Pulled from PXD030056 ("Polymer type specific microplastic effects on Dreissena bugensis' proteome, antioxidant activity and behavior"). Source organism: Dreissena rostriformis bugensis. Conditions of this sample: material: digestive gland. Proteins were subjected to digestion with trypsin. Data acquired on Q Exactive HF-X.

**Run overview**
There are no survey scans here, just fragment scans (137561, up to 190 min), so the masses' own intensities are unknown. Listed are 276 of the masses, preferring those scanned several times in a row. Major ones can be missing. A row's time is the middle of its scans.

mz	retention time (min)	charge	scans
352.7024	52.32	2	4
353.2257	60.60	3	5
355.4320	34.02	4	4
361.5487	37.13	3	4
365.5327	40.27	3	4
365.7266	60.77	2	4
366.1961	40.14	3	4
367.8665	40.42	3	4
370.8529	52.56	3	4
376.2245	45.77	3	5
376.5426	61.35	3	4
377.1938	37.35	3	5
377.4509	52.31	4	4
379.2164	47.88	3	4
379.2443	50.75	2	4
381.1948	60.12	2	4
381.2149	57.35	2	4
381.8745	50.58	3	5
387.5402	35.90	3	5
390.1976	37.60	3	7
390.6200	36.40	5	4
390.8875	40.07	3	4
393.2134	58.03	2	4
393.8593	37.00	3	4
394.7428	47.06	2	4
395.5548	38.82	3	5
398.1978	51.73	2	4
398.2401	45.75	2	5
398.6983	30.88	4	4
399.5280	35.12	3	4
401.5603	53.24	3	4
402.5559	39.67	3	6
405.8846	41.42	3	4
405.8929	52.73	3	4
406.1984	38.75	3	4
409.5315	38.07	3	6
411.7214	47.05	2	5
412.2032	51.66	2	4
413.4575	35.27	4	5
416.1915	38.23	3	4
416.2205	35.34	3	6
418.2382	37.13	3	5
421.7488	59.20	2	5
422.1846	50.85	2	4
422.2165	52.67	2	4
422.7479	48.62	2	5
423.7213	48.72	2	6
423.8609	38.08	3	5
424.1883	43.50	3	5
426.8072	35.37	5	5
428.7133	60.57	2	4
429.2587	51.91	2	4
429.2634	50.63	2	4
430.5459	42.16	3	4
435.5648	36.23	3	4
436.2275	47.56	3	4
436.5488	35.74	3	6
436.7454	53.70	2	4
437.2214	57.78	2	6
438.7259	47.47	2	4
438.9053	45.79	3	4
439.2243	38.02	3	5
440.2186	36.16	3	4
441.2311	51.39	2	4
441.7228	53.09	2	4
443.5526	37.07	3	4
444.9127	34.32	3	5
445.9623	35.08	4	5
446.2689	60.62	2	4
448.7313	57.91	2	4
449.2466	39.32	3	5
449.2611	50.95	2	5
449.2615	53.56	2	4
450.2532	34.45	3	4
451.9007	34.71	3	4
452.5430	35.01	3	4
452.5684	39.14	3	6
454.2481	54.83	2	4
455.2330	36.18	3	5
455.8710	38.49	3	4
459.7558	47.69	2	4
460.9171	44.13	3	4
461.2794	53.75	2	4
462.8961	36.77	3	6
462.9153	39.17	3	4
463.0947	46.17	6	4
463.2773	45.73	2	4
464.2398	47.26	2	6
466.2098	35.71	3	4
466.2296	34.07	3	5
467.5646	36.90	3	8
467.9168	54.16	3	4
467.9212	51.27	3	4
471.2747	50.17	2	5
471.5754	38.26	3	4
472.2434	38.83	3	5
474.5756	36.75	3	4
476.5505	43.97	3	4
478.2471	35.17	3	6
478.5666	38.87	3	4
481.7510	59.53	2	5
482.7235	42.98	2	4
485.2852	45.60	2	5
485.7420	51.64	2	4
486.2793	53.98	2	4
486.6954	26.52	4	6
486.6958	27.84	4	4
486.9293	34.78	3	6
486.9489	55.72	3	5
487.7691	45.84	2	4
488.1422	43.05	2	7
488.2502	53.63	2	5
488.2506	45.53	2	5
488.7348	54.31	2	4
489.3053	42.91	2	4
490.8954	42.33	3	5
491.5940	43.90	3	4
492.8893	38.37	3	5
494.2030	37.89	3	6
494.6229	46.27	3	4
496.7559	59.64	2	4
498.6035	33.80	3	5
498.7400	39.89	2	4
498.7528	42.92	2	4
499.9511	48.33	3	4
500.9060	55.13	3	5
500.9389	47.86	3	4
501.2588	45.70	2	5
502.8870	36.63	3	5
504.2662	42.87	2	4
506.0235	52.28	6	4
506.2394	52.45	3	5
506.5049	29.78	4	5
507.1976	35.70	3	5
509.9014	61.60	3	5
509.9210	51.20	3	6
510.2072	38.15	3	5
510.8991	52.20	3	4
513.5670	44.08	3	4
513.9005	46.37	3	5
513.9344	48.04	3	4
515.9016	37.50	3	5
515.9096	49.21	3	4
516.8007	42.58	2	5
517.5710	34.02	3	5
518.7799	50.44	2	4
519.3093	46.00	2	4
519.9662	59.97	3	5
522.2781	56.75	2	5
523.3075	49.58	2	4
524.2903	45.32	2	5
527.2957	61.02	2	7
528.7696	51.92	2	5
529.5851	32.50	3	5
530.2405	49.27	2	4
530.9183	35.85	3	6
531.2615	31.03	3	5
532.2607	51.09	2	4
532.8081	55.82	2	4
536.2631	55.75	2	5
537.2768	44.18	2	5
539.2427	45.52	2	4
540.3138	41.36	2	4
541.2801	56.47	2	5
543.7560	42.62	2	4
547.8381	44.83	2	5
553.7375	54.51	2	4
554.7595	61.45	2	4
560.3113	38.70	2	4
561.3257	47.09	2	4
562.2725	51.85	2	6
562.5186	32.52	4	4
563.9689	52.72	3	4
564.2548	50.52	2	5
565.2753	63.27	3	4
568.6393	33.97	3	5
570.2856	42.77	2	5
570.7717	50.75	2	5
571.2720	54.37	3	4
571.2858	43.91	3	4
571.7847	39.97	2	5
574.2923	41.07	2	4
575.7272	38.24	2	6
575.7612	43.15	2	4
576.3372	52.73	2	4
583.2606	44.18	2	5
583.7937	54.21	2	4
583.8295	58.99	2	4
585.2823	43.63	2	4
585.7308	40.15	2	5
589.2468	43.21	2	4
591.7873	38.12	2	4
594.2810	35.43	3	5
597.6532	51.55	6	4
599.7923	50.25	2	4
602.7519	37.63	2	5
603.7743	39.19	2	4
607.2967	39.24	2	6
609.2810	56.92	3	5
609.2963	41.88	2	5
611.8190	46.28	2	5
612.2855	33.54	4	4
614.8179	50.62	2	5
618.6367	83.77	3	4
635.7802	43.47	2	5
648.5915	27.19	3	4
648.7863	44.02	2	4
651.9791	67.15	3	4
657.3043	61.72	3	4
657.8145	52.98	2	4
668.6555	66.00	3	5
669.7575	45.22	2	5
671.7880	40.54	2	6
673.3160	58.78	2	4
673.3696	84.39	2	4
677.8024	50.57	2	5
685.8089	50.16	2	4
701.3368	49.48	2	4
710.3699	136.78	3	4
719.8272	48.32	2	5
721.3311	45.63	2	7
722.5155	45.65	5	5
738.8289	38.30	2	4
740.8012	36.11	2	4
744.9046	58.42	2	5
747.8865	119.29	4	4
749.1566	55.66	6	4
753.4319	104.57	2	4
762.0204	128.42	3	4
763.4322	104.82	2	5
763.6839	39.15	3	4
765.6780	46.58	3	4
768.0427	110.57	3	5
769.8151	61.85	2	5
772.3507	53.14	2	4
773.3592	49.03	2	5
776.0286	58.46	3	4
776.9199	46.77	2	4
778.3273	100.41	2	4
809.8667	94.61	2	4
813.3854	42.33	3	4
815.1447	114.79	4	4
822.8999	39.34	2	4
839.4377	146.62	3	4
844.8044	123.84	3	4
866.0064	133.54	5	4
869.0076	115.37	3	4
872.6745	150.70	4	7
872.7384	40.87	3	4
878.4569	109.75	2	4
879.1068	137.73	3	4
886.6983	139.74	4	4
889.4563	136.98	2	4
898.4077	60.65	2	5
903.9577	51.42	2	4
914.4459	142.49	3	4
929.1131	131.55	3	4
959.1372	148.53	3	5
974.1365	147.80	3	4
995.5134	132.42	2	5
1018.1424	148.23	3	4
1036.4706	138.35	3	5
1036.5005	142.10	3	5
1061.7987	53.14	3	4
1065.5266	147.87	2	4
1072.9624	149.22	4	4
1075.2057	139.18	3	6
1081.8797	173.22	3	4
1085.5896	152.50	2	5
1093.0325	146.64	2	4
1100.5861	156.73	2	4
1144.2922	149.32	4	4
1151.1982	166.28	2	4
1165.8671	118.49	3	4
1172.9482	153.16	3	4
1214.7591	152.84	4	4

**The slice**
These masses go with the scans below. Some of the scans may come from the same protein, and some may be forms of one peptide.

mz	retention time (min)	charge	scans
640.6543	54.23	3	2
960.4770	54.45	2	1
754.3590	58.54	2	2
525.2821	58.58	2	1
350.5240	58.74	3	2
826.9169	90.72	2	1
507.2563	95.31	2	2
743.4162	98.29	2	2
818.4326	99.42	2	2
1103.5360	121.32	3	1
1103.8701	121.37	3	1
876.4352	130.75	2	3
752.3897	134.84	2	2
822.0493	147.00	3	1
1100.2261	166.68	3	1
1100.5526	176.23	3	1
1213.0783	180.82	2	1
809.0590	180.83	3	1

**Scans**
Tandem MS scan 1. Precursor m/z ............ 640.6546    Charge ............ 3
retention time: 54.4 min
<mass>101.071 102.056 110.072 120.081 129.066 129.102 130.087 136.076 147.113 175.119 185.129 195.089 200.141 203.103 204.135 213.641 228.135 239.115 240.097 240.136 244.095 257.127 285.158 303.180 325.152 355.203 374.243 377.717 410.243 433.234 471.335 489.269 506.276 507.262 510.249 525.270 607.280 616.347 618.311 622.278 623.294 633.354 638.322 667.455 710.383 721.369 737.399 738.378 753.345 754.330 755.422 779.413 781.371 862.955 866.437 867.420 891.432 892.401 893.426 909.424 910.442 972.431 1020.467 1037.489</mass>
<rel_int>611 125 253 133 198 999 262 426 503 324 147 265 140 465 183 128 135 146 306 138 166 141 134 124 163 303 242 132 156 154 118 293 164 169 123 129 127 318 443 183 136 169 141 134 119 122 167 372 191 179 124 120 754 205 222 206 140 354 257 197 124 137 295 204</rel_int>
Top hit: QGVKENVQQQYEDNIK [high, 99%]
Source protein: Urocanate hydratase (DPMN_005635, A0A9D4MSN1, Dreissena polymorpha)
Annotation: 147.113 y1, 374.243 y3, 489.269 y4, 618.311 y5, 781.371 y6, 909.424 y7, 1037.489 y8, 285.158 b3, 129.102 y1-H2O, 130.087 y1-NH3, 891.432 y7-H2O, 892.401 y7-NH3, 1020.467 y8-NH3, 510.249 y8-H2O++, 525.270 b5-NH3, 638.322 b6-H2O, 737.399 b7-H2O, 738.378 b7-NH3, 866.437 b8-NH3, 433.234 b8-H2O++, 101.071 a1, 200.141 int(VQ-CO), 228.135 int(VQ), 244.095 int(EN), 257.127 int(QQ), 102.056 E immonium, 136.076 Y immonium

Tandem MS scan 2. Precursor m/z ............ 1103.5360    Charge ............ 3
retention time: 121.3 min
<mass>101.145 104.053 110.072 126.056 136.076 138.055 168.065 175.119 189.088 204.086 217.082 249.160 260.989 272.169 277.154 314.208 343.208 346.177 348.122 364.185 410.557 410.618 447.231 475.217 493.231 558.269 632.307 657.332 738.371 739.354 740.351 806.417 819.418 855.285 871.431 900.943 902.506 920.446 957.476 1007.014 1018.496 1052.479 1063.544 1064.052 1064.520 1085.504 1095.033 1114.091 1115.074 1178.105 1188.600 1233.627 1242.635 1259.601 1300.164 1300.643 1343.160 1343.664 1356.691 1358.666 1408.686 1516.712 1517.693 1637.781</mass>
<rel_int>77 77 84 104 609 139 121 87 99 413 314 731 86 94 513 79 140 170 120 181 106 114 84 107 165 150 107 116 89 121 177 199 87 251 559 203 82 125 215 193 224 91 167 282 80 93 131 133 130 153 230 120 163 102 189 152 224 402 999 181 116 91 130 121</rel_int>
Top hit: YLSEMSDQQTLVLYSGHPAGLFPSNTEAPR [high, 99%]
Source protein: Urocanate hydratase (DPMN_005635, A0A9D4MSN1, Dreissena polymorpha)
Annotation: 175.119 y1, 272.169 y2, 343.208 y3, 871.431 y8, 1018.496 y9, 1188.600 y11, 1356.691 y13, 1637.781 y16, 819.418 y16++, 900.943 y17++, 957.476 y18++, 1007.014 y19++, 1063.544 y20++, 1114.091 y21++, 1178.105 y22++, 1343.160 y25++, 1408.686 y26++, 1516.712 y28++, 277.154 b2, 364.185 b3, 493.231 b4, 1242.635 y12-NH3, 738.371 y14-H2O++, 1233.627 y23-NH3++, 346.177 b3-H2O, 475.217 b4-H2O, 1052.479 b19-NH3++, 1259.601 b23-NH3++, 249.160 a2, 189.088 int(SE-CO), 217.082 int(SE), 314.208 int(TLV), 348.122 int(SEM), 104.053 M immonium, 110.072 H immonium, 136.076 Y immonium, 1064.052 y20++ isotope, 1343.664 y25++ isotope

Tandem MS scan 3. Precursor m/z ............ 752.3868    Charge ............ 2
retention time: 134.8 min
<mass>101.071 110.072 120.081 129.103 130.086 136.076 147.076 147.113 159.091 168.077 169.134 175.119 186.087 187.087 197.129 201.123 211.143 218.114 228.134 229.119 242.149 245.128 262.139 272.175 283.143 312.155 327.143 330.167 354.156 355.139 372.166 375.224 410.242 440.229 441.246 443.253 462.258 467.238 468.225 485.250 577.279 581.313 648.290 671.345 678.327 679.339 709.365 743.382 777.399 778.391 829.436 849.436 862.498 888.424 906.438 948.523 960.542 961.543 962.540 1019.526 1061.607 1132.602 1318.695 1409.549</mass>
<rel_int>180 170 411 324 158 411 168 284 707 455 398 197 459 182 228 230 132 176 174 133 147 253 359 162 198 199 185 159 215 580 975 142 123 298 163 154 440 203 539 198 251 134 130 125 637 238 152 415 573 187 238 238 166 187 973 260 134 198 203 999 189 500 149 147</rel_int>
Top hit: QGWLLEVTDSLDK [high, 99%]
Source protein: Urocanate hydratase (DPMN_005635, A0A9D4MSN1, Dreissena polymorpha)
Annotation: 147.113 y1, 262.139 y2, 375.224 y3, 462.258 y4, 577.279 y5, 678.327 y6, 777.399 y7, 906.438 y8, 1019.526 y9, 1132.602 y10, 1318.695 y11, 186.087 b2, 372.166 b3, 485.250 b4, 129.103 y1-H2O, 130.086 y1-NH3, 888.424 y8-H2O, 168.077 b2-H2O, 354.156 b3-H2O, 355.139 b3-NH3, 467.238 b4-H2O, 468.225 b4-NH3, 581.313 b5-NH3, 709.365 b6-H2O, 101.071 a1, 743.382 precursor-H2O++, 201.123 int(VT), 229.119 int(EV), 312.155 int(EVT-H2O), 330.167 int(EVT), 443.253 int(LEVT), 159.091 W immonium

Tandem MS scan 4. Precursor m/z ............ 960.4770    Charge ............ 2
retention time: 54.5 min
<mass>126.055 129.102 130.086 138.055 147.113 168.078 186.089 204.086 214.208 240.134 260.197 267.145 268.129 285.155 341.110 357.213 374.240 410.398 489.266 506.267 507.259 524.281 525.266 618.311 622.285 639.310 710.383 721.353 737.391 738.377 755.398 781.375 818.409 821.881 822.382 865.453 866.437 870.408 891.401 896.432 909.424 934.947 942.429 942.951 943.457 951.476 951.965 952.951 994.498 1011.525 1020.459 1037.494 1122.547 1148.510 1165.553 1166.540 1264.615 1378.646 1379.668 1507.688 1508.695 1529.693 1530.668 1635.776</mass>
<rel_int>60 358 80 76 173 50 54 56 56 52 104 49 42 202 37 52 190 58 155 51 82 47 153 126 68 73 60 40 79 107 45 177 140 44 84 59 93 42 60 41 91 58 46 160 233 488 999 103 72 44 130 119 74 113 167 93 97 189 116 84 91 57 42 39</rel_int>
Same neutral mass as scan 1, at another charge and at about the same time. Recurring here: scan 1's b3, y1, y3, y4, y5, y6, y7 and y8.
Top hit: QGVKENVQQQYEDNIK [high, 99%]
Source protein: Urocanate hydratase (DPMN_005635, A0A9D4MSN1, Dreissena polymorpha)
Annotation: 147.113 y1, 260.197 y2, 374.240 y3, 489.266 y4, 618.311 y5, 781.375 y6, 909.424 y7, 1037.494 y8, 1165.553 y9, 1264.615 y10, 1378.646 y11, 1507.688 y12, 1635.776 y13, 818.409 y13++, 896.432 y15++, 186.089 b2, 285.155 b3, 755.398 b7, 1011.525 b9, 506.267 b9++, 129.102 y1-H2O, 130.086 y1-NH3, 357.213 y3-NH3, 1020.459 y8-NH3, 1148.510 y9-NH3, 168.078 b2-H2O, 267.145 b3-H2O, 268.129 b3-NH3, 524.281 b5-H2O, 525.266 b5-NH3, 639.310 b6-NH3, 737.391 b7-H2O, 738.377 b7-NH3, 865.453 b8-H2O, 866.437 b8-NH3, 994.498 b9-NH3, 1122.547 b10-NH3, 1529.693 b13-NH3, 821.881 b14-H2O++, 822.382 b14-NH3++, 951.476 precursor-H2O++, 951.965 precursor-NH3++, 1508.695 y12 isotope

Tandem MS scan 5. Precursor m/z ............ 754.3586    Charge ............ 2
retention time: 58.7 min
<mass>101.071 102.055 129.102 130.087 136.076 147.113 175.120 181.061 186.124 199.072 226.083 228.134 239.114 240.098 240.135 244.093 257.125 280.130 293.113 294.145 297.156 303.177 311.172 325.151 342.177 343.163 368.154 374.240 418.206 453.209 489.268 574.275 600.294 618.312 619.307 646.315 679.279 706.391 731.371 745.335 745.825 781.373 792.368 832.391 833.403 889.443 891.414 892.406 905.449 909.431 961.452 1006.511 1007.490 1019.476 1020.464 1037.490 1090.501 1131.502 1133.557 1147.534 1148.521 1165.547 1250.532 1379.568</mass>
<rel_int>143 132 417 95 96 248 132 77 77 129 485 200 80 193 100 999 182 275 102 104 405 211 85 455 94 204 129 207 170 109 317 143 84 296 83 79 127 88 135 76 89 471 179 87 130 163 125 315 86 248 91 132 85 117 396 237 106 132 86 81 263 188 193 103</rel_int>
Against scan 4, the neutral mass is about 412.24 Da lighter. The peaks in common include that scan's y1, y3, y4, y5, y6, y7, y8 and y9. Moved by the same mass: scan 4's b7 to 343.163 (b3 here).
Top hit: ENVQQQYEDNIK [fairly high, 90%]
Source protein: Urocanate hydratase (DPMN_005635, A0A9D4MSN1, Dreissena polymorpha)
Annotation: 147.113 y1, 374.240 y3, 489.268 y4, 618.312 y5, 781.373 y6, 909.431 y7, 1037.490 y8, 1165.547 y9, 244.093 b2, 343.163 b3, 129.102 y1-H2O, 130.087 y1-NH3, 600.294 y5-H2O, 891.414 y7-H2O, 892.406 y7-NH3, 1019.476 y8-H2O, 1020.464 y8-NH3, 1147.534 y9-H2O, 1148.521 y9-NH3, 574.275 y9-H2O++, 226.083 b2-H2O, 325.151 b3-H2O, 453.209 b4-H2O, 102.055 a1, 228.134 int(VQ), 257.125 int(QQ), 293.113 int(YE), 342.177 int(NVQ), 101.071 Q immonium, 136.076 Y immonium

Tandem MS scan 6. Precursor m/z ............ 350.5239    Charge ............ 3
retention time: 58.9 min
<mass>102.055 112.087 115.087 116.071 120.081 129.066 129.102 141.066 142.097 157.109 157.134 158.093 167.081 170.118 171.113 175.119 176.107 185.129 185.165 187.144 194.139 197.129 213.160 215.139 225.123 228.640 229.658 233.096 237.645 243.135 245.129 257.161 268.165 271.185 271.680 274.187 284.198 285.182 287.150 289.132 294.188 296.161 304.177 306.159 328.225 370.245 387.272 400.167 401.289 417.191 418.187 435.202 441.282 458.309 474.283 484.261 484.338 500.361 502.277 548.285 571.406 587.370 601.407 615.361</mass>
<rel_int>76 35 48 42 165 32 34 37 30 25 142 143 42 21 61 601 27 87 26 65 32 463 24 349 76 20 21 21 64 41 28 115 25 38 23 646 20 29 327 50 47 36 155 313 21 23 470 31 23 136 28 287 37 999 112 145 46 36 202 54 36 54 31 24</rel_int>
Top hit: FRPTLEMR [high, 99%]
Source protein: Urocanate hydratase (DPMN_005635, A0A9D4MSN1, Dreissena polymorpha)
Annotation: 175.119 y1, 306.159 y2, 435.202 y3, 548.285 y4, 304.177 b2, 502.277 b4, 615.361 b5, 157.109 y1-H2O, 158.093 y1-NH3, 289.132 y2-NH3, 417.191 y3-H2O, 287.150 b2-NH3, 474.283 a4, 587.370 a5, 102.055 E immonium, 112.087 R-NH3 immonium, 120.081 F immonium

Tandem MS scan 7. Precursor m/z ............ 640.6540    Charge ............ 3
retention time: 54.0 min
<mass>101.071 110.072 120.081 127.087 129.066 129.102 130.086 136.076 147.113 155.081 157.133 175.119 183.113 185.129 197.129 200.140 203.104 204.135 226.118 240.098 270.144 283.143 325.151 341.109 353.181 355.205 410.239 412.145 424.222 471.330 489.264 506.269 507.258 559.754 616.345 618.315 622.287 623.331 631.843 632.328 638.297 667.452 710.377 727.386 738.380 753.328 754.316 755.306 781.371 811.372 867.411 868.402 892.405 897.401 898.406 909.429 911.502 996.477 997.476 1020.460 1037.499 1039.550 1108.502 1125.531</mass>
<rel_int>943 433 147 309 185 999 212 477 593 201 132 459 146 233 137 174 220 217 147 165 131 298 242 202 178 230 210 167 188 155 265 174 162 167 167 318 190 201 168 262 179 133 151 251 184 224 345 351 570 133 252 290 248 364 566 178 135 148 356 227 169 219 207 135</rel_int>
Same neutral mass as scan 4, at another charge and at about the same time. Shared peaks include scan 4's b9++, y1, y4, y5, y6, y7 and y8.
Top hit: QGVKENVQQQYEDNIK [fairly high, 90%]
Source protein: Urocanate hydratase (DPMN_005635, A0A9D4MSN1, Dreissena polymorpha)
Annotation: 147.113 y1, 489.264 y4, 618.315 y5, 781.371 y6, 909.429 y7, 1037.499 y8, 506.269 b9++, 129.102 y1-H2O, 130.086 y1-NH3, 892.405 y7-NH3, 1020.460 y8-NH3, 738.380 b7-NH3, 101.071 a1, 136.076 Y immonium

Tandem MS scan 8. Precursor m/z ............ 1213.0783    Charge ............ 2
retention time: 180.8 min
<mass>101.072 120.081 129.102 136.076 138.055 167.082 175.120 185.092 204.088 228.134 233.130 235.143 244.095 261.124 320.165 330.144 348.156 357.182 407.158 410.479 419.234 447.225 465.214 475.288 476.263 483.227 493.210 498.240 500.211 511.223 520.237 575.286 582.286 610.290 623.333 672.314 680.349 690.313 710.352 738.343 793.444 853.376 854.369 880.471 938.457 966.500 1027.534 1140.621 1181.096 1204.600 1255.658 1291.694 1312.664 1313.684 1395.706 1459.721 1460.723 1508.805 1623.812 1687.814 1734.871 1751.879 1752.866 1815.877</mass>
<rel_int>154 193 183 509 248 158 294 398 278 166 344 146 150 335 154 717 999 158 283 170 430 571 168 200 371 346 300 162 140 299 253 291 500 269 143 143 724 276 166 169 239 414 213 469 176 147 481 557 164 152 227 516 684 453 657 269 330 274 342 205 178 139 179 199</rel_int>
Top hit: YPSYVQDIM(ox)GDIFSLGFGPFR [high, 99%]
Source protein: Urocanate hydratase (DPMN_005635, A0A9D4MSN1, Dreissena polymorpha)
Annotation: 175.120 y1, 419.234 y3, 476.263 y4, 623.333 y5, 680.349 y6, 793.444 y7, 880.471 y8, 1027.534 y9, 1140.621 y10, 1255.658 y11, 1312.664 y12, 1459.721 y13, 1687.814 y15, 1815.877 y16, 261.124 b2, 348.156 b3, 511.223 b4, 610.290 b5, 738.343 b6, 853.376 b7, 1395.706 y13-CH4SO, 1623.812 y15-CH4SO, 1751.879 y16-CH4SO, 330.144 b3-H2O, 493.210 b4-H2O, 233.130 a2, 320.165 a3, 483.227 a4, 710.352 a6, 167.082 int(PS-H2O), 185.092 int(PS), 228.134 int(VQ), 244.095 int(QD), 447.225 int(PSYV), 575.286 int(PSYVQ), 690.313 int(PSYVQD), 101.072 Q immonium, 120.081 F immonium, 136.076 Y immonium, 1460.723 y13 isotope

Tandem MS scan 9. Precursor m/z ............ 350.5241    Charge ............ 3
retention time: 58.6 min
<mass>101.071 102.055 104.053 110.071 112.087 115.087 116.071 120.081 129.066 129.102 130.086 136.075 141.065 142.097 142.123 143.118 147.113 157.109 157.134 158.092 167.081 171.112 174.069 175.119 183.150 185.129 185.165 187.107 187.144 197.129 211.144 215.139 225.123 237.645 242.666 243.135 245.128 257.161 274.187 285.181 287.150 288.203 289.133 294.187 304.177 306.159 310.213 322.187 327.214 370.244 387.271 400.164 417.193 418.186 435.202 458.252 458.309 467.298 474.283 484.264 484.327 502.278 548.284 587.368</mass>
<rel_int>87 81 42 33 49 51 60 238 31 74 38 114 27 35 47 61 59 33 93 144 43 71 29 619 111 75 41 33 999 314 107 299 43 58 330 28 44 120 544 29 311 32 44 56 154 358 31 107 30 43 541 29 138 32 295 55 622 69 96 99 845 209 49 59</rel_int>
The same precursor as scan 6 and at about the same time. Recurring here: scan 6's b2, b4, y1, y2, y3 and y4.
Top hit: FRPTLEMR [high, 99%]
Source protein: Urocanate hydratase (DPMN_005635, A0A9D4MSN1, Dreissena polymorpha)
Annotation: 175.119 y1, 306.159 y2, 435.202 y3, 548.284 y4, 304.177 b2, 502.278 b4, 157.109 y1-H2O, 158.092 y1-NH3, 289.133 y2-NH3, 417.193 y3-H2O, 287.150 b2-NH3, 484.264 b4-H2O, 474.283 a4, 102.055 E immonium, 104.053 M immonium, 112.087 R-NH3 immonium, 120.081 F immonium

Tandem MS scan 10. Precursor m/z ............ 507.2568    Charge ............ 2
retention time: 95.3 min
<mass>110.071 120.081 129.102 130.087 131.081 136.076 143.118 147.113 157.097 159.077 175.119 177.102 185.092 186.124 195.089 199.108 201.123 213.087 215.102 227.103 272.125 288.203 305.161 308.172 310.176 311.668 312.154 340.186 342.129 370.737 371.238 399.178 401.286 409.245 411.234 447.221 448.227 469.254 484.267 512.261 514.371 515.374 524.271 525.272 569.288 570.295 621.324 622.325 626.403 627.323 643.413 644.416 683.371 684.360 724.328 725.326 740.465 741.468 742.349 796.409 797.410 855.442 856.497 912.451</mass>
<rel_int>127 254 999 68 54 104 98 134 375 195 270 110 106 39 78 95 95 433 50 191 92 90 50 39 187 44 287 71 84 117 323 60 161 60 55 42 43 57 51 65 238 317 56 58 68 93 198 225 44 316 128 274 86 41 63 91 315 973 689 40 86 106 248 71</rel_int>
Top hit: TGLN(deam)GTFFR [high, 99%]
Source protein: Urocanate hydratase (DPMN_005635, A0A9D4MSN1, Dreissena polymorpha)
Annotation: 175.119 y1, 469.254 y3, 570.295 y4, 627.323 y5, 742.349 y6, 855.442 y7, 912.451 y8, 159.077 b2, 305.161 y2-NH3, 724.328 y6-H2O, 725.326 y6-NH3, 448.227 y8-NH3++, 131.081 a2, 120.081 F immonium

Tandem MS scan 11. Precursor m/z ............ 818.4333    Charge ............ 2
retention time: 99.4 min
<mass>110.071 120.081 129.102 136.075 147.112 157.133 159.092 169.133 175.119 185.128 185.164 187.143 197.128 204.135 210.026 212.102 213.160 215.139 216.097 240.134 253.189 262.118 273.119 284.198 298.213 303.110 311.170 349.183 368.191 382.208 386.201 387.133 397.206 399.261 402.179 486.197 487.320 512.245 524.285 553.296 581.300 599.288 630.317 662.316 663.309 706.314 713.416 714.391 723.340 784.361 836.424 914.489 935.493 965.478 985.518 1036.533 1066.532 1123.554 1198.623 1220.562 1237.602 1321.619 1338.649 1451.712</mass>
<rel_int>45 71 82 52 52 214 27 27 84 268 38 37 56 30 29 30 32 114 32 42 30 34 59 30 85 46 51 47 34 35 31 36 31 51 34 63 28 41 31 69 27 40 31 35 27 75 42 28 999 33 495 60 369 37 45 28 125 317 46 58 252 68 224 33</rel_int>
Top hit: AIITNGMVIPNYSSR [high, 99%]
Source protein: Urocanate hydratase (DPMN_005635, A0A9D4MSN1, Dreissena polymorpha)
Annotation: 175.119 y1, 349.183 y3, 512.245 y4, 723.340 y6, 836.424 y7, 935.493 y8, 1066.532 y9, 1123.554 y10, 1237.602 y11, 1338.649 y12, 185.128 b2, 298.213 b3, 399.261 b4, 706.314 y6-NH3, 1220.562 y11-NH3, 1321.619 y12-NH3, 553.296 b6-NH3, 157.133 a2, 185.164 int(VI-CO), 187.143 int(IT-CO), 197.128 int(IT-H2O), 212.102 int(PN), 213.160 int(VI), 215.139 int(IT), 216.097 int(TN), 273.119 int(TNG), 303.110 int(NGM), 386.201 int(ITNG), 402.179 int(NGMV), 136.075 Y immonium

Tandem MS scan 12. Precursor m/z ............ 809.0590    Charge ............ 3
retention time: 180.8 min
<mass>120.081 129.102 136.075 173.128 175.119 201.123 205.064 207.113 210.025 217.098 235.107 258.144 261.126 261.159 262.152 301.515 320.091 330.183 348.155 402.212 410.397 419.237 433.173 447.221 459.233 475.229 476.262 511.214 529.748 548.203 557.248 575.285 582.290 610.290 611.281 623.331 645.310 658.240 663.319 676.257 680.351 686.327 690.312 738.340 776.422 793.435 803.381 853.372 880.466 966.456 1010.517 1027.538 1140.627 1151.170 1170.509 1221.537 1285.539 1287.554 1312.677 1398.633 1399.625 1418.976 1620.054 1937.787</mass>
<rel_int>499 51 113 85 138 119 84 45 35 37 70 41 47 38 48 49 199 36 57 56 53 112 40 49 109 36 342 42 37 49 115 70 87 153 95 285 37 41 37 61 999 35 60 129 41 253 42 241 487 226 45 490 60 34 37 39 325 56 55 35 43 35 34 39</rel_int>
The same neutral mass as scan 8, in a different charge state and at about the same time. Shared peaks include that scan's y4, y5, y6, y7, y8, y9, y10 and y12.
Top hit: YPSYVQDIM(ox)GDIFSLGFGPFR [high, 99%]
Source protein: Urocanate hydratase (DPMN_005635, A0A9D4MSN1, Dreissena polymorpha)
Annotation: 175.119 y1, 419.237 y3, 476.262 y4, 623.331 y5, 680.351 y6, 793.435 y7, 880.466 y8, 1027.538 y9, 1140.627 y10, 1312.677 y12, 261.126 b2, 348.155 b3, 511.214 b4, 610.290 b5, 738.340 b6, 853.372 b7, 966.456 b8, 1170.509 b10, 1285.539 b11, 1398.633 b12, 402.212 y3-NH3, 459.233 y4-NH3, 663.319 y6-NH3, 776.422 y7-NH3, 1010.517 y9-NH3, 1221.537 b11-CH4SO, 582.290 a5, 803.381 precursor-NH3+++, 173.128 int(SL-CO), 201.123 int(SL), 205.064 int(M(ox)G), 207.113 int(FS-CO), 217.098 int(FS-H2O), 235.107 int(FS), 258.144 int(SLG), 261.159 int(IF), 320.091 int(M(ox)GD), 433.173 int(DIM(ox)G), 447.221 int(PSYV), 575.285 int(PSYVQ), 690.312 int(PSYVQD), 120.081 F immonium, 136.075 Y immonium, 1399.625 b12 isotope

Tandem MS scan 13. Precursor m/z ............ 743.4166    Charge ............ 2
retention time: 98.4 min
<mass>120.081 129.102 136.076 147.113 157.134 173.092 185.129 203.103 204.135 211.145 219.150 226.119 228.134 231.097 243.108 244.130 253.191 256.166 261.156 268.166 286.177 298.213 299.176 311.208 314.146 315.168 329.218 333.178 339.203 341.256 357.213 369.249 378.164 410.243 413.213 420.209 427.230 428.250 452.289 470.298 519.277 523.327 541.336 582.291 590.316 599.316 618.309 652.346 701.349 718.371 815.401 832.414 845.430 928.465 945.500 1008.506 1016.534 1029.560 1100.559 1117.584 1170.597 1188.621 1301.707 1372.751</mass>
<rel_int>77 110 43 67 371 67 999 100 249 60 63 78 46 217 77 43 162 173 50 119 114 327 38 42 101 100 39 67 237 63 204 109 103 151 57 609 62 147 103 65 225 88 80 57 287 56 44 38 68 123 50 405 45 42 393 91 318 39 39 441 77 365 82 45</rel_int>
Top hit: IAIATALNQAVSEGK [high, 99%]
Source protein: Urocanate hydratase (DPMN_005635, A0A9D4MSN1, Dreissena polymorpha)
Annotation: 147.113 y1, 204.135 y2, 333.178 y3, 420.209 y4, 519.277 y5, 590.316 y6, 718.371 y7, 832.414 y8, 945.500 y9, 1016.534 y10, 1117.584 y11, 1188.621 y12, 1301.707 y13, 1372.751 y14, 185.129 b2, 298.213 b3, 369.249 b4, 470.298 b5, 541.336 b6, 129.102 y1-H2O, 315.168 y3-H2O, 701.349 y7-NH3, 928.465 y9-NH3, 1100.559 y11-NH3, 452.289 b5-H2O, 523.327 b6-H2O, 157.134 a2, 341.256 a4, 173.092 int(AT), 226.119 int(ATA-H2O), 228.134 int(LN), 243.108 int(NQ), 244.130 int(ATA), 256.166 int(AIA), 268.166 int(IAT-H2O), 286.177 int(IAT), 314.146 int(NQA), 357.213 int(AIAT), 413.213 int(NQAV), 427.230 int(ALNQ)

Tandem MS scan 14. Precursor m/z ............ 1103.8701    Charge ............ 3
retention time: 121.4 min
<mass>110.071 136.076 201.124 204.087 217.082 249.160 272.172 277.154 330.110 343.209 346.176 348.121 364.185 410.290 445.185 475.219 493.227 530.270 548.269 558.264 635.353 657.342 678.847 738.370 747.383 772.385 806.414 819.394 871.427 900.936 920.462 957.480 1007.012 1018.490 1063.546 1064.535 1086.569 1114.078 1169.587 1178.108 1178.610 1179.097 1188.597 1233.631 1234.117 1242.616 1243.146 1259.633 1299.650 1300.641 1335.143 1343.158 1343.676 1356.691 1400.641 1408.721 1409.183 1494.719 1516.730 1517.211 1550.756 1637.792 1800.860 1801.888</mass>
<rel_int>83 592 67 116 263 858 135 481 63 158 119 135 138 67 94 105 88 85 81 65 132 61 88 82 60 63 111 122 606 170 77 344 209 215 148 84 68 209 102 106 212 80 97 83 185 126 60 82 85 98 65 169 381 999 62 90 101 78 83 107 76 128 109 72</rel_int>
Top hit: YLSEMSDQQTLVLYSGHPAGLFPSNTEAPR with an M+1 precursor [high, 98%]
Source protein: Urocanate hydratase (DPMN_005635, A0A9D4MSN1, Dreissena polymorpha)
Annotation: 272.172 y2, 343.209 y3, 871.427 y8, 1018.490 y9, 1188.597 y11, 1259.633 y12, 1356.691 y13, 678.847 y13++, 747.383 y14++, 1550.756 y15, 1637.792 y16, 819.394 y16++, 1800.860 y17, 900.936 y17++, 957.480 y18++, 1007.012 y19++, 1063.546 y20++, 1114.078 y21++, 1178.108 y22++, 1299.650 y24++, 1343.158 y25++, 1516.730 y28++, 277.154 b2, 364.185 b3, 493.227 b4, 1242.616 y12-NH3, 738.370 y14-H2O++, 1169.587 y22-NH3++, 1233.631 y23-NH3++, 346.176 b3-H2O, 475.219 b4-H2O, 249.160 a2, 201.124 int(LS), 217.082 int(SE), 330.110 int(SEM-H2O), 348.121 int(SEM), 445.185 int(YSGH), 110.071 H immonium, 136.076 Y immonium, 1178.610 y22++ isotope

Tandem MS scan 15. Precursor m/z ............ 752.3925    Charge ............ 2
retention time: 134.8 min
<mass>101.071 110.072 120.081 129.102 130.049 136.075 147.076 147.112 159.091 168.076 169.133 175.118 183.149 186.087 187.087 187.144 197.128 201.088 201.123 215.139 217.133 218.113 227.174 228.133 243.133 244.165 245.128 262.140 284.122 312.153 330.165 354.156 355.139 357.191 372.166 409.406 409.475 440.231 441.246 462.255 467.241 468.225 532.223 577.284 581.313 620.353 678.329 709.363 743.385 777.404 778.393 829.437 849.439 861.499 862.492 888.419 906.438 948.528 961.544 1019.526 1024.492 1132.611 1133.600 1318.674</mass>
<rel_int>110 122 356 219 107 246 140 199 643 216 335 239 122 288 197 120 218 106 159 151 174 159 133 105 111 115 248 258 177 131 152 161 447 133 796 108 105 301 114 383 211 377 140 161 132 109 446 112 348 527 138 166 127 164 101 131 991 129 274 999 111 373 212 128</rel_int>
Same precursor as scan 3 and at about the same time. Recurring here: scan 3's y4, y5, y6, y7, y8, y9, y10 and y11.
Top hit: QGWLLEVTDSLDK [fairly high, 90%]
Source protein: Urocanate hydratase (DPMN_005635, A0A9D4MSN1, Dreissena polymorpha)
Annotation: 147.112 y1, 262.140 y2, 462.255 y4, 577.284 y5, 678.329 y6, 777.404 y7, 906.438 y8, 1019.526 y9, 1132.611 y10, 1318.674 y11, 186.087 b2, 372.166 b3, 129.102 y1-H2O, 888.419 y8-H2O, 168.076 b2-H2O, 354.156 b3-H2O, 355.139 b3-NH3, 467.241 b4-H2O, 468.225 b4-NH3, 581.313 b5-NH3, 709.363 b6-H2O, 101.071 a1, 743.385 precursor-H2O++, 201.123 int(VT), 215.139 int(LE-CO), 227.174 int(LL), 243.133 int(LE), 312.153 int(EVT-H2O), 330.165 int(EVT), 357.191 int(GWL), 159.091 W immonium

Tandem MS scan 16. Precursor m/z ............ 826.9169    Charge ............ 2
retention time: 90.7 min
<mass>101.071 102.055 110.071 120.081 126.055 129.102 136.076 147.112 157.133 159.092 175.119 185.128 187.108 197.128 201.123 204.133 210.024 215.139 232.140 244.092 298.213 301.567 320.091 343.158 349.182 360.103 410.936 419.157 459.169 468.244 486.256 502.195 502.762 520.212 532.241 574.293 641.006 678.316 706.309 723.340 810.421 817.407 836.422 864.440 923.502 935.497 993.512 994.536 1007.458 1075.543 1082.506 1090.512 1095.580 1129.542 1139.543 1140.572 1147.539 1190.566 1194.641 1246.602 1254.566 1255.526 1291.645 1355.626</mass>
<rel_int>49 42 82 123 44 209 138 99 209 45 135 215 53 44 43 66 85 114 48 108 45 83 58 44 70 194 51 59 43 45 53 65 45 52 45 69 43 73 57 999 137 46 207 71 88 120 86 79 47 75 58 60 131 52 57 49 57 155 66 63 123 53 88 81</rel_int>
Relative to scan 11, the neutral mass is about 16.97 Da heavier. Shared peaks include that scan's b2, b3, y1, y3, y6, y7 and y8. Shifted by that mass: that scan's y11 to 1254.566, y12 to 1355.626.
Top hit: AIITN(deam)GM(ox)VIPNYSSR [high, 99%]
Source protein: Urocanate hydratase (DPMN_005635, A0A9D4MSN1, Dreissena polymorpha)
Annotation: 175.119 y1, 349.182 y3, 723.340 y6, 836.422 y7, 935.497 y8, 468.244 y8++, 1139.543 y10, 1254.566 y11, 1355.626 y12, 678.316 y12++, 185.128 b2, 298.213 b3, 817.407 b8, 706.309 y6-NH3, 157.133 a2, 197.128 int(IT-H2O), 215.139 int(IT), 320.091 int(N(deam)GM(ox)), 419.157 int(N(deam)GM(ox)V), 136.076 Y immonium

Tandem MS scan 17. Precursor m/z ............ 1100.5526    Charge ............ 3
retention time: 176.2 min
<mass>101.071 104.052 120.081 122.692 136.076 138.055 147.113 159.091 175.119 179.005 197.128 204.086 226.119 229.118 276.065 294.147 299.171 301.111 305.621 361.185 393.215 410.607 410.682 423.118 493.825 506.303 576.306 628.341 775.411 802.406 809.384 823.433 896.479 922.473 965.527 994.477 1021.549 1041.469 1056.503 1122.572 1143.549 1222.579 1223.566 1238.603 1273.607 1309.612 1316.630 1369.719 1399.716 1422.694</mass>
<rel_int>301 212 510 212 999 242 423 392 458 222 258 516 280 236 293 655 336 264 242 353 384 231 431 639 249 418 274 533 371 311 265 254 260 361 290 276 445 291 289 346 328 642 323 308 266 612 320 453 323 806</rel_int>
Top hit: VAQFPHELVTYGGN(deam)GQVFSNWAQFLLVM(ox)K with an M+2 precursor [medium, 65%]; else VAQFPHELVTYGGNGQVFSN(deam)WAQFLLVM(ox)K with an M+2 precursor [very low, 15%]
Source protein: Urocanate hydratase (DPMN_005635, A0A9D4MSN1, Dreissena polymorpha), if the peptide is right
Annotation (first sequence): 147.113 y1, 294.147 y2, 393.215 y3, 506.303 y4, 299.171 b3, 809.384 b7, 922.473 b8, 1021.549 b9, 1122.572 b10, 1399.716 b13, 301.111 int(N(deam)GQ), 101.071 Q immonium, 104.052 M immonium, 120.081 F immonium, 136.076 Y immonium, 159.091 W immonium

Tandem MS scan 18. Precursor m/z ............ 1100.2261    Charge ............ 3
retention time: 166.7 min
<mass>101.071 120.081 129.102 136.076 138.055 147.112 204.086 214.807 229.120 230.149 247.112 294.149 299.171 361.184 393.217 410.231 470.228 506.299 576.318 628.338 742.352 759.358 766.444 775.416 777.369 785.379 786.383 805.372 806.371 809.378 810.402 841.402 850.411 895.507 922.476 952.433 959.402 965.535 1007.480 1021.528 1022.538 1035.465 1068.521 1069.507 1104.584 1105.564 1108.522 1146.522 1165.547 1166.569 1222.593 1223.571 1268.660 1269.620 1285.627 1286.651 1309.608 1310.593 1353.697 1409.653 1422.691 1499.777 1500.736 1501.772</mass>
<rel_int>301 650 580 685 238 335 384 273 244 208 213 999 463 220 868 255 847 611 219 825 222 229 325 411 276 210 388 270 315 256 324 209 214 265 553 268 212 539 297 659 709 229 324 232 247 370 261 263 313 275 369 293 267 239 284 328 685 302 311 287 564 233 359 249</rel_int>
Top hit: VAQFPHELVTYGGN(deam)GQVFSNWAQFLLVM(ox)K with an M+1 precursor [low, 40%]; else VAQFPHELVTYGGNGQVFSNWAQFLLVM(ox)K with an M+2 precursor [low, 40%]; else VAQFPHELVTYGGNGQVFSN(deam)WAQFLLVM(ox)K with an M+1 precursor [very low, 5%]
The extra dalton could be deamidation or an isotope peak.
Source protein: Urocanate hydratase (DPMN_005635, A0A9D4MSN1, Dreissena polymorpha)
Annotation (first sequence): 147.112 y1, 294.149 y2, 393.217 y3, 506.299 y4, 766.444 y6, 965.535 y8, 576.318 y9++, 1499.777 y12, 299.171 b3, 922.476 b8, 1021.528 b9, 786.383 b15++, 850.411 b16++, 129.102 y1-H2O, 230.149 y2-CH4SO, 1104.584 b10-H2O, 1105.564 b10-NH3, 777.369 b15-H2O++, 841.402 b16-H2O++, 101.071 Q immonium, 120.081 F immonium, 136.076 Y immonium, 1022.538 b9 isotope

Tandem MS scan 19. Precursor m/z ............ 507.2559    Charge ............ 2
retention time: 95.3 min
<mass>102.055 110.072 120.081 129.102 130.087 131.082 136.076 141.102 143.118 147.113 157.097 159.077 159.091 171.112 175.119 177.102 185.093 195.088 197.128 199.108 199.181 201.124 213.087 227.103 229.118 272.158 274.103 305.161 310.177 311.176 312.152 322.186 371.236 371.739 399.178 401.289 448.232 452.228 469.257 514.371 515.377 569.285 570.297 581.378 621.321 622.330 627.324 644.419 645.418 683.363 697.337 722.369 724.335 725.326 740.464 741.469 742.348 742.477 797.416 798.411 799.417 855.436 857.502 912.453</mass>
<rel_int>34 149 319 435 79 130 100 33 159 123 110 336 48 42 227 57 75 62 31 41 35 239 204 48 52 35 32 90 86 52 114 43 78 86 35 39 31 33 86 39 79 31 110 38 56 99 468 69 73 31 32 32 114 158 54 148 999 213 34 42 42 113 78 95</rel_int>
The same precursor as scan 10 and at about the same time. The peaks in common include scan 10's b2, y1, y3, y4, y5, y6, y7 and y8.
Top hit: TGLN(deam)GTFFR [high, 99%]
Source protein: Urocanate hydratase (DPMN_005635, A0A9D4MSN1, Dreissena polymorpha)
Annotation: 175.119 y1, 322.186 y2, 469.257 y3, 570.297 y4, 627.324 y5, 742.348 y6, 855.436 y7, 912.453 y8, 159.077 b2, 272.158 b3, 305.161 y2-NH3, 452.228 y3-NH3, 724.335 y6-H2O, 725.326 y6-NH3, 131.082 a2, 143.118 int(GL-CO), 171.112 int(GL), 201.124 int(LN(deam)-CO), 229.118 int(LN(deam)), 274.103 int(N(deam)GT), 120.081 F immonium

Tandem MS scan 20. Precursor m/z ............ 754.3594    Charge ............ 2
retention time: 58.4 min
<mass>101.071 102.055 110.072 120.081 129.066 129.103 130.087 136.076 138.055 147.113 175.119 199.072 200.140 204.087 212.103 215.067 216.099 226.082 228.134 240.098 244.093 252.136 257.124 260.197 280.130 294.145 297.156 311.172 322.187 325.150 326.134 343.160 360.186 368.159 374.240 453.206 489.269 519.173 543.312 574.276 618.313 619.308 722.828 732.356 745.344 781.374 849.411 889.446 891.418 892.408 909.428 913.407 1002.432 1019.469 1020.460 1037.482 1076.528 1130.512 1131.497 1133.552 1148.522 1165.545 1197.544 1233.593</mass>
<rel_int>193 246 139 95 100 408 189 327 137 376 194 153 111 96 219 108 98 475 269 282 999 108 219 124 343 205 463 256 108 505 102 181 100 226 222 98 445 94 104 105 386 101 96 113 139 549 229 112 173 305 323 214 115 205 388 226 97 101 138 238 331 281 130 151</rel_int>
Same precursor as scan 5 and at about the same time. Shared peaks include scan 5's y1, y3, y4, y5, y6, y7, y8 and y9.
Top hit: ENVQQQYEDNIK [fairly high, 90%]
Source protein: Urocanate hydratase (DPMN_005635, A0A9D4MSN1, Dreissena polymorpha)
Annotation: 147.113 y1, 260.197 y2, 374.240 y3, 489.269 y4, 618.313 y5, 781.374 y6, 909.428 y7, 1037.482 y8, 1165.545 y9, 244.093 b2, 343.160 b3, 129.103 y1-H2O, 130.087 y1-NH3, 891.418 y7-H2O, 892.408 y7-NH3, 1019.469 y8-H2O, 1020.460 y8-NH3, 1148.522 y9-NH3, 574.276 y9-H2O++, 226.082 b2-H2O, 325.150 b3-H2O, 326.134 b3-NH3, 453.206 b4-H2O, 1002.432 b8-NH3, 102.055 a1, 216.099 a2, 745.344 precursor-H2O++, 200.140 int(VQ-CO), 228.134 int(VQ), 257.124 int(QQ), 101.071 Q immonium, 136.076 Y immonium

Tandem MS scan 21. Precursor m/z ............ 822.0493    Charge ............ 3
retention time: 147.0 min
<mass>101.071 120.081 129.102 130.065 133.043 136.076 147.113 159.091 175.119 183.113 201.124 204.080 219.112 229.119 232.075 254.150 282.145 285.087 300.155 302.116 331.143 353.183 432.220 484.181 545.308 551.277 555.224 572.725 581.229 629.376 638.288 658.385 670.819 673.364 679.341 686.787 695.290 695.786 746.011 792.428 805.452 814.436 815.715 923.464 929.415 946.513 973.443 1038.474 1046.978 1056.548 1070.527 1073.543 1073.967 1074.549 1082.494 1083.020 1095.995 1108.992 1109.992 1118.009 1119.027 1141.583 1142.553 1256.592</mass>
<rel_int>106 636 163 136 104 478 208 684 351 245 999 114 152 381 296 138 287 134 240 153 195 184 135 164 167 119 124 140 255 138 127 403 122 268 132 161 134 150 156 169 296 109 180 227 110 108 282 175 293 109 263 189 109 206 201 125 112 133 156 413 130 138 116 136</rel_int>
Top hit: LADHGM(ox)YFWDYGNAFLLEAGR with an M+2 precursor [low, 55%]
Source protein: Urocanate hydratase (DPMN_005635, A0A9D4MSN1, Dreissena polymorpha), if the peptide is right
Annotation: 175.119 y1, 432.220 y4, 545.308 y5, 658.385 y6, 805.452 y7, 300.155 b3, 219.112 b4++, 282.145 b3-H2O, 815.715 precursor-NH3+++, 120.081 F immonium, 136.076 Y immonium, 159.091 W immonium

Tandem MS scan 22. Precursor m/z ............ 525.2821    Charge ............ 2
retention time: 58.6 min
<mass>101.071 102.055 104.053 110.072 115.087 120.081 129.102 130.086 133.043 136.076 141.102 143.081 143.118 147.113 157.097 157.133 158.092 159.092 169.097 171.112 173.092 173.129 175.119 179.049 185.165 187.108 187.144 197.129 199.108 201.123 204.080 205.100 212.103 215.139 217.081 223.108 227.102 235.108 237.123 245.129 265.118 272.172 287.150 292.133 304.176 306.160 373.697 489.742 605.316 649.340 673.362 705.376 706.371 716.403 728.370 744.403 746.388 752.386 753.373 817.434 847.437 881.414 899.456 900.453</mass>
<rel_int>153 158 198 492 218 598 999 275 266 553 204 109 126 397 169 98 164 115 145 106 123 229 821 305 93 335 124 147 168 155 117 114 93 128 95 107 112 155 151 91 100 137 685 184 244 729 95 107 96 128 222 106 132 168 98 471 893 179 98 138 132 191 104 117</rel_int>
Same neutral mass as scan 6, at another charge and at about the same time. Shared peaks include that scan's b2, y1 and y2.
Top hit: FRPTLEMR [fairly high, 95%]
Source protein: Urocanate hydratase (DPMN_005635, A0A9D4MSN1, Dreissena polymorpha)
Annotation: 175.119 y1, 306.160 y2, 649.340 y5, 746.388 y6, 373.697 y6++, 304.176 b2, 744.403 b6, 158.092 y1-NH3, 728.370 y6-H2O, 287.150 b2-NH3, 102.055 E immonium, 104.053 M immonium, 120.081 F immonium

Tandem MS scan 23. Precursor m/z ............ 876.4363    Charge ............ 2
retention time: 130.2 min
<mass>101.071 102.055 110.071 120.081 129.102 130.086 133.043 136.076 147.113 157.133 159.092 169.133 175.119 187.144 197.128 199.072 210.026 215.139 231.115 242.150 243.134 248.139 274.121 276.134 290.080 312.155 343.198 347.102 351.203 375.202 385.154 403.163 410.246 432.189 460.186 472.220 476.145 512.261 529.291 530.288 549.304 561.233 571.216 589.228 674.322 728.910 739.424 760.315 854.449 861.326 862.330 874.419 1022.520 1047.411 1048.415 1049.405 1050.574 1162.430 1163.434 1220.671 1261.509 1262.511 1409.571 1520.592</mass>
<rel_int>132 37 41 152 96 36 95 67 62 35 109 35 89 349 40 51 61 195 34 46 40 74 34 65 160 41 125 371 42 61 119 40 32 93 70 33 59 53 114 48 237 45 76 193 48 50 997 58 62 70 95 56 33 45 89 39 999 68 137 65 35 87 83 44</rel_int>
Top hit: EIC(cam)EGIPVDPLPAWR [fairly high, 90%]
Source protein: Urocanate hydratase (DPMN_005635, A0A9D4MSN1, Dreissena polymorpha)
Annotation: 175.119 y1, 529.291 y4, 739.424 y6, 854.449 y7, 1050.574 y9, 1220.671 y11, 243.134 b2, 403.163 b3, 589.228 b5, 512.261 y4-NH3, 385.154 b3-H2O, 571.216 b5-H2O, 102.055 a1, 215.139 a2, 561.233 a5, 169.133 int(PV-CO), 197.128 int(PV), 274.121 int(IC(cam)), 290.080 int(C(cam)E), 312.155 int(PVD), 347.102 int(C(cam)EG), 460.186 int(IC(cam)EG), 133.043 C(cam) immonium, 159.092 W immonium

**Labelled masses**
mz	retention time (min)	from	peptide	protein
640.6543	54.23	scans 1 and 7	QGVKENVQQQYEDNIK	Urocanate hydratase (A0A9D4MSN1)
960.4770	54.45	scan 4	QGVKENVQQQYEDNIK	Urocanate hydratase (A0A9D4MSN1)
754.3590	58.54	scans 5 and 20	ENVQQQYEDNIK	Urocanate hydratase (A0A9D4MSN1)
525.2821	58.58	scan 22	FRPTLEMR	Urocanate hydratase (A0A9D4MSN1)
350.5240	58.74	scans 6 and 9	FRPTLEMR	Urocanate hydratase (A0A9D4MSN1)
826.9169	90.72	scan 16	AIITN(deam)GM(ox)VIPNYSSR	Urocanate hydratase (A0A9D4MSN1)
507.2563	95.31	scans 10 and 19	TGLN(deam)GTFFR	Urocanate hydratase (A0A9D4MSN1)
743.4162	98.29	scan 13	IAIATALNQAVSEGK	Urocanate hydratase (A0A9D4MSN1)
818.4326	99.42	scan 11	AIITNGMVIPNYSSR	Urocanate hydratase (A0A9D4MSN1)
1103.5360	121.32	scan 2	YLSEMSDQQTLVLYSGHPAGLFPSNTEAPR	Urocanate hydratase (A0A9D4MSN1)
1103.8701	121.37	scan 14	YLSEMSDQQTLVLYSGHPAGLFPSNTEAPR with an M+1 precursor	Urocanate hydratase (A0A9D4MSN1)
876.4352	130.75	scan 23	EIC(cam)EGIPVDPLPAWR	Urocanate hydratase (A0A9D4MSN1)
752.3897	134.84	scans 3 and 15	QGWLLEVTDSLDK	Urocanate hydratase (A0A9D4MSN1)
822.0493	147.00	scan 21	LADHGM(ox)YFWDYGNAFLLEAGR with an M+2 precursor (uncertain)	Urocanate hydratase (A0A9D4MSN1), if the peptide is right
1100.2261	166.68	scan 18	VAQFPHELVTYGGN(deam)GQVFSNWAQFLLVM(ox)K with an M+1 precursor (uncertain)	Urocanate hydratase (A0A9D4MSN1)
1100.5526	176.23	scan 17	VAQFPHELVTYGGN(deam)GQVFSNWAQFLLVM(ox)K with an M+2 precursor (uncertain)	Urocanate hydratase (A0A9D4MSN1), if the peptide is right
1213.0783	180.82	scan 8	YPSYVQDIM(ox)GDIFSLGFGPFR	Urocanate hydratase (A0A9D4MSN1)
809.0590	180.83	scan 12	YPSYVQDIM(ox)GDIFSLGFGPFR	Urocanate hydratase (A0A9D4MSN1)

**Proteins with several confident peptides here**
- Scans 1, 2, 3, 4, 5, 6, 7, 8, 9, 10, 11, 12, 13, 14, 15, 16, 18, 19, 20, 22 and 23: 11 peptides of Urocanate hydratase (DPMN_005635, A0A9D4MSN1, Dreissena polymorpha). These scans cover residues 6-20, 79-86, 115-188, 283-295, 422-451, 479-494 and 521-535 of its 677 residues. Scans 17 and 21 may belong here too.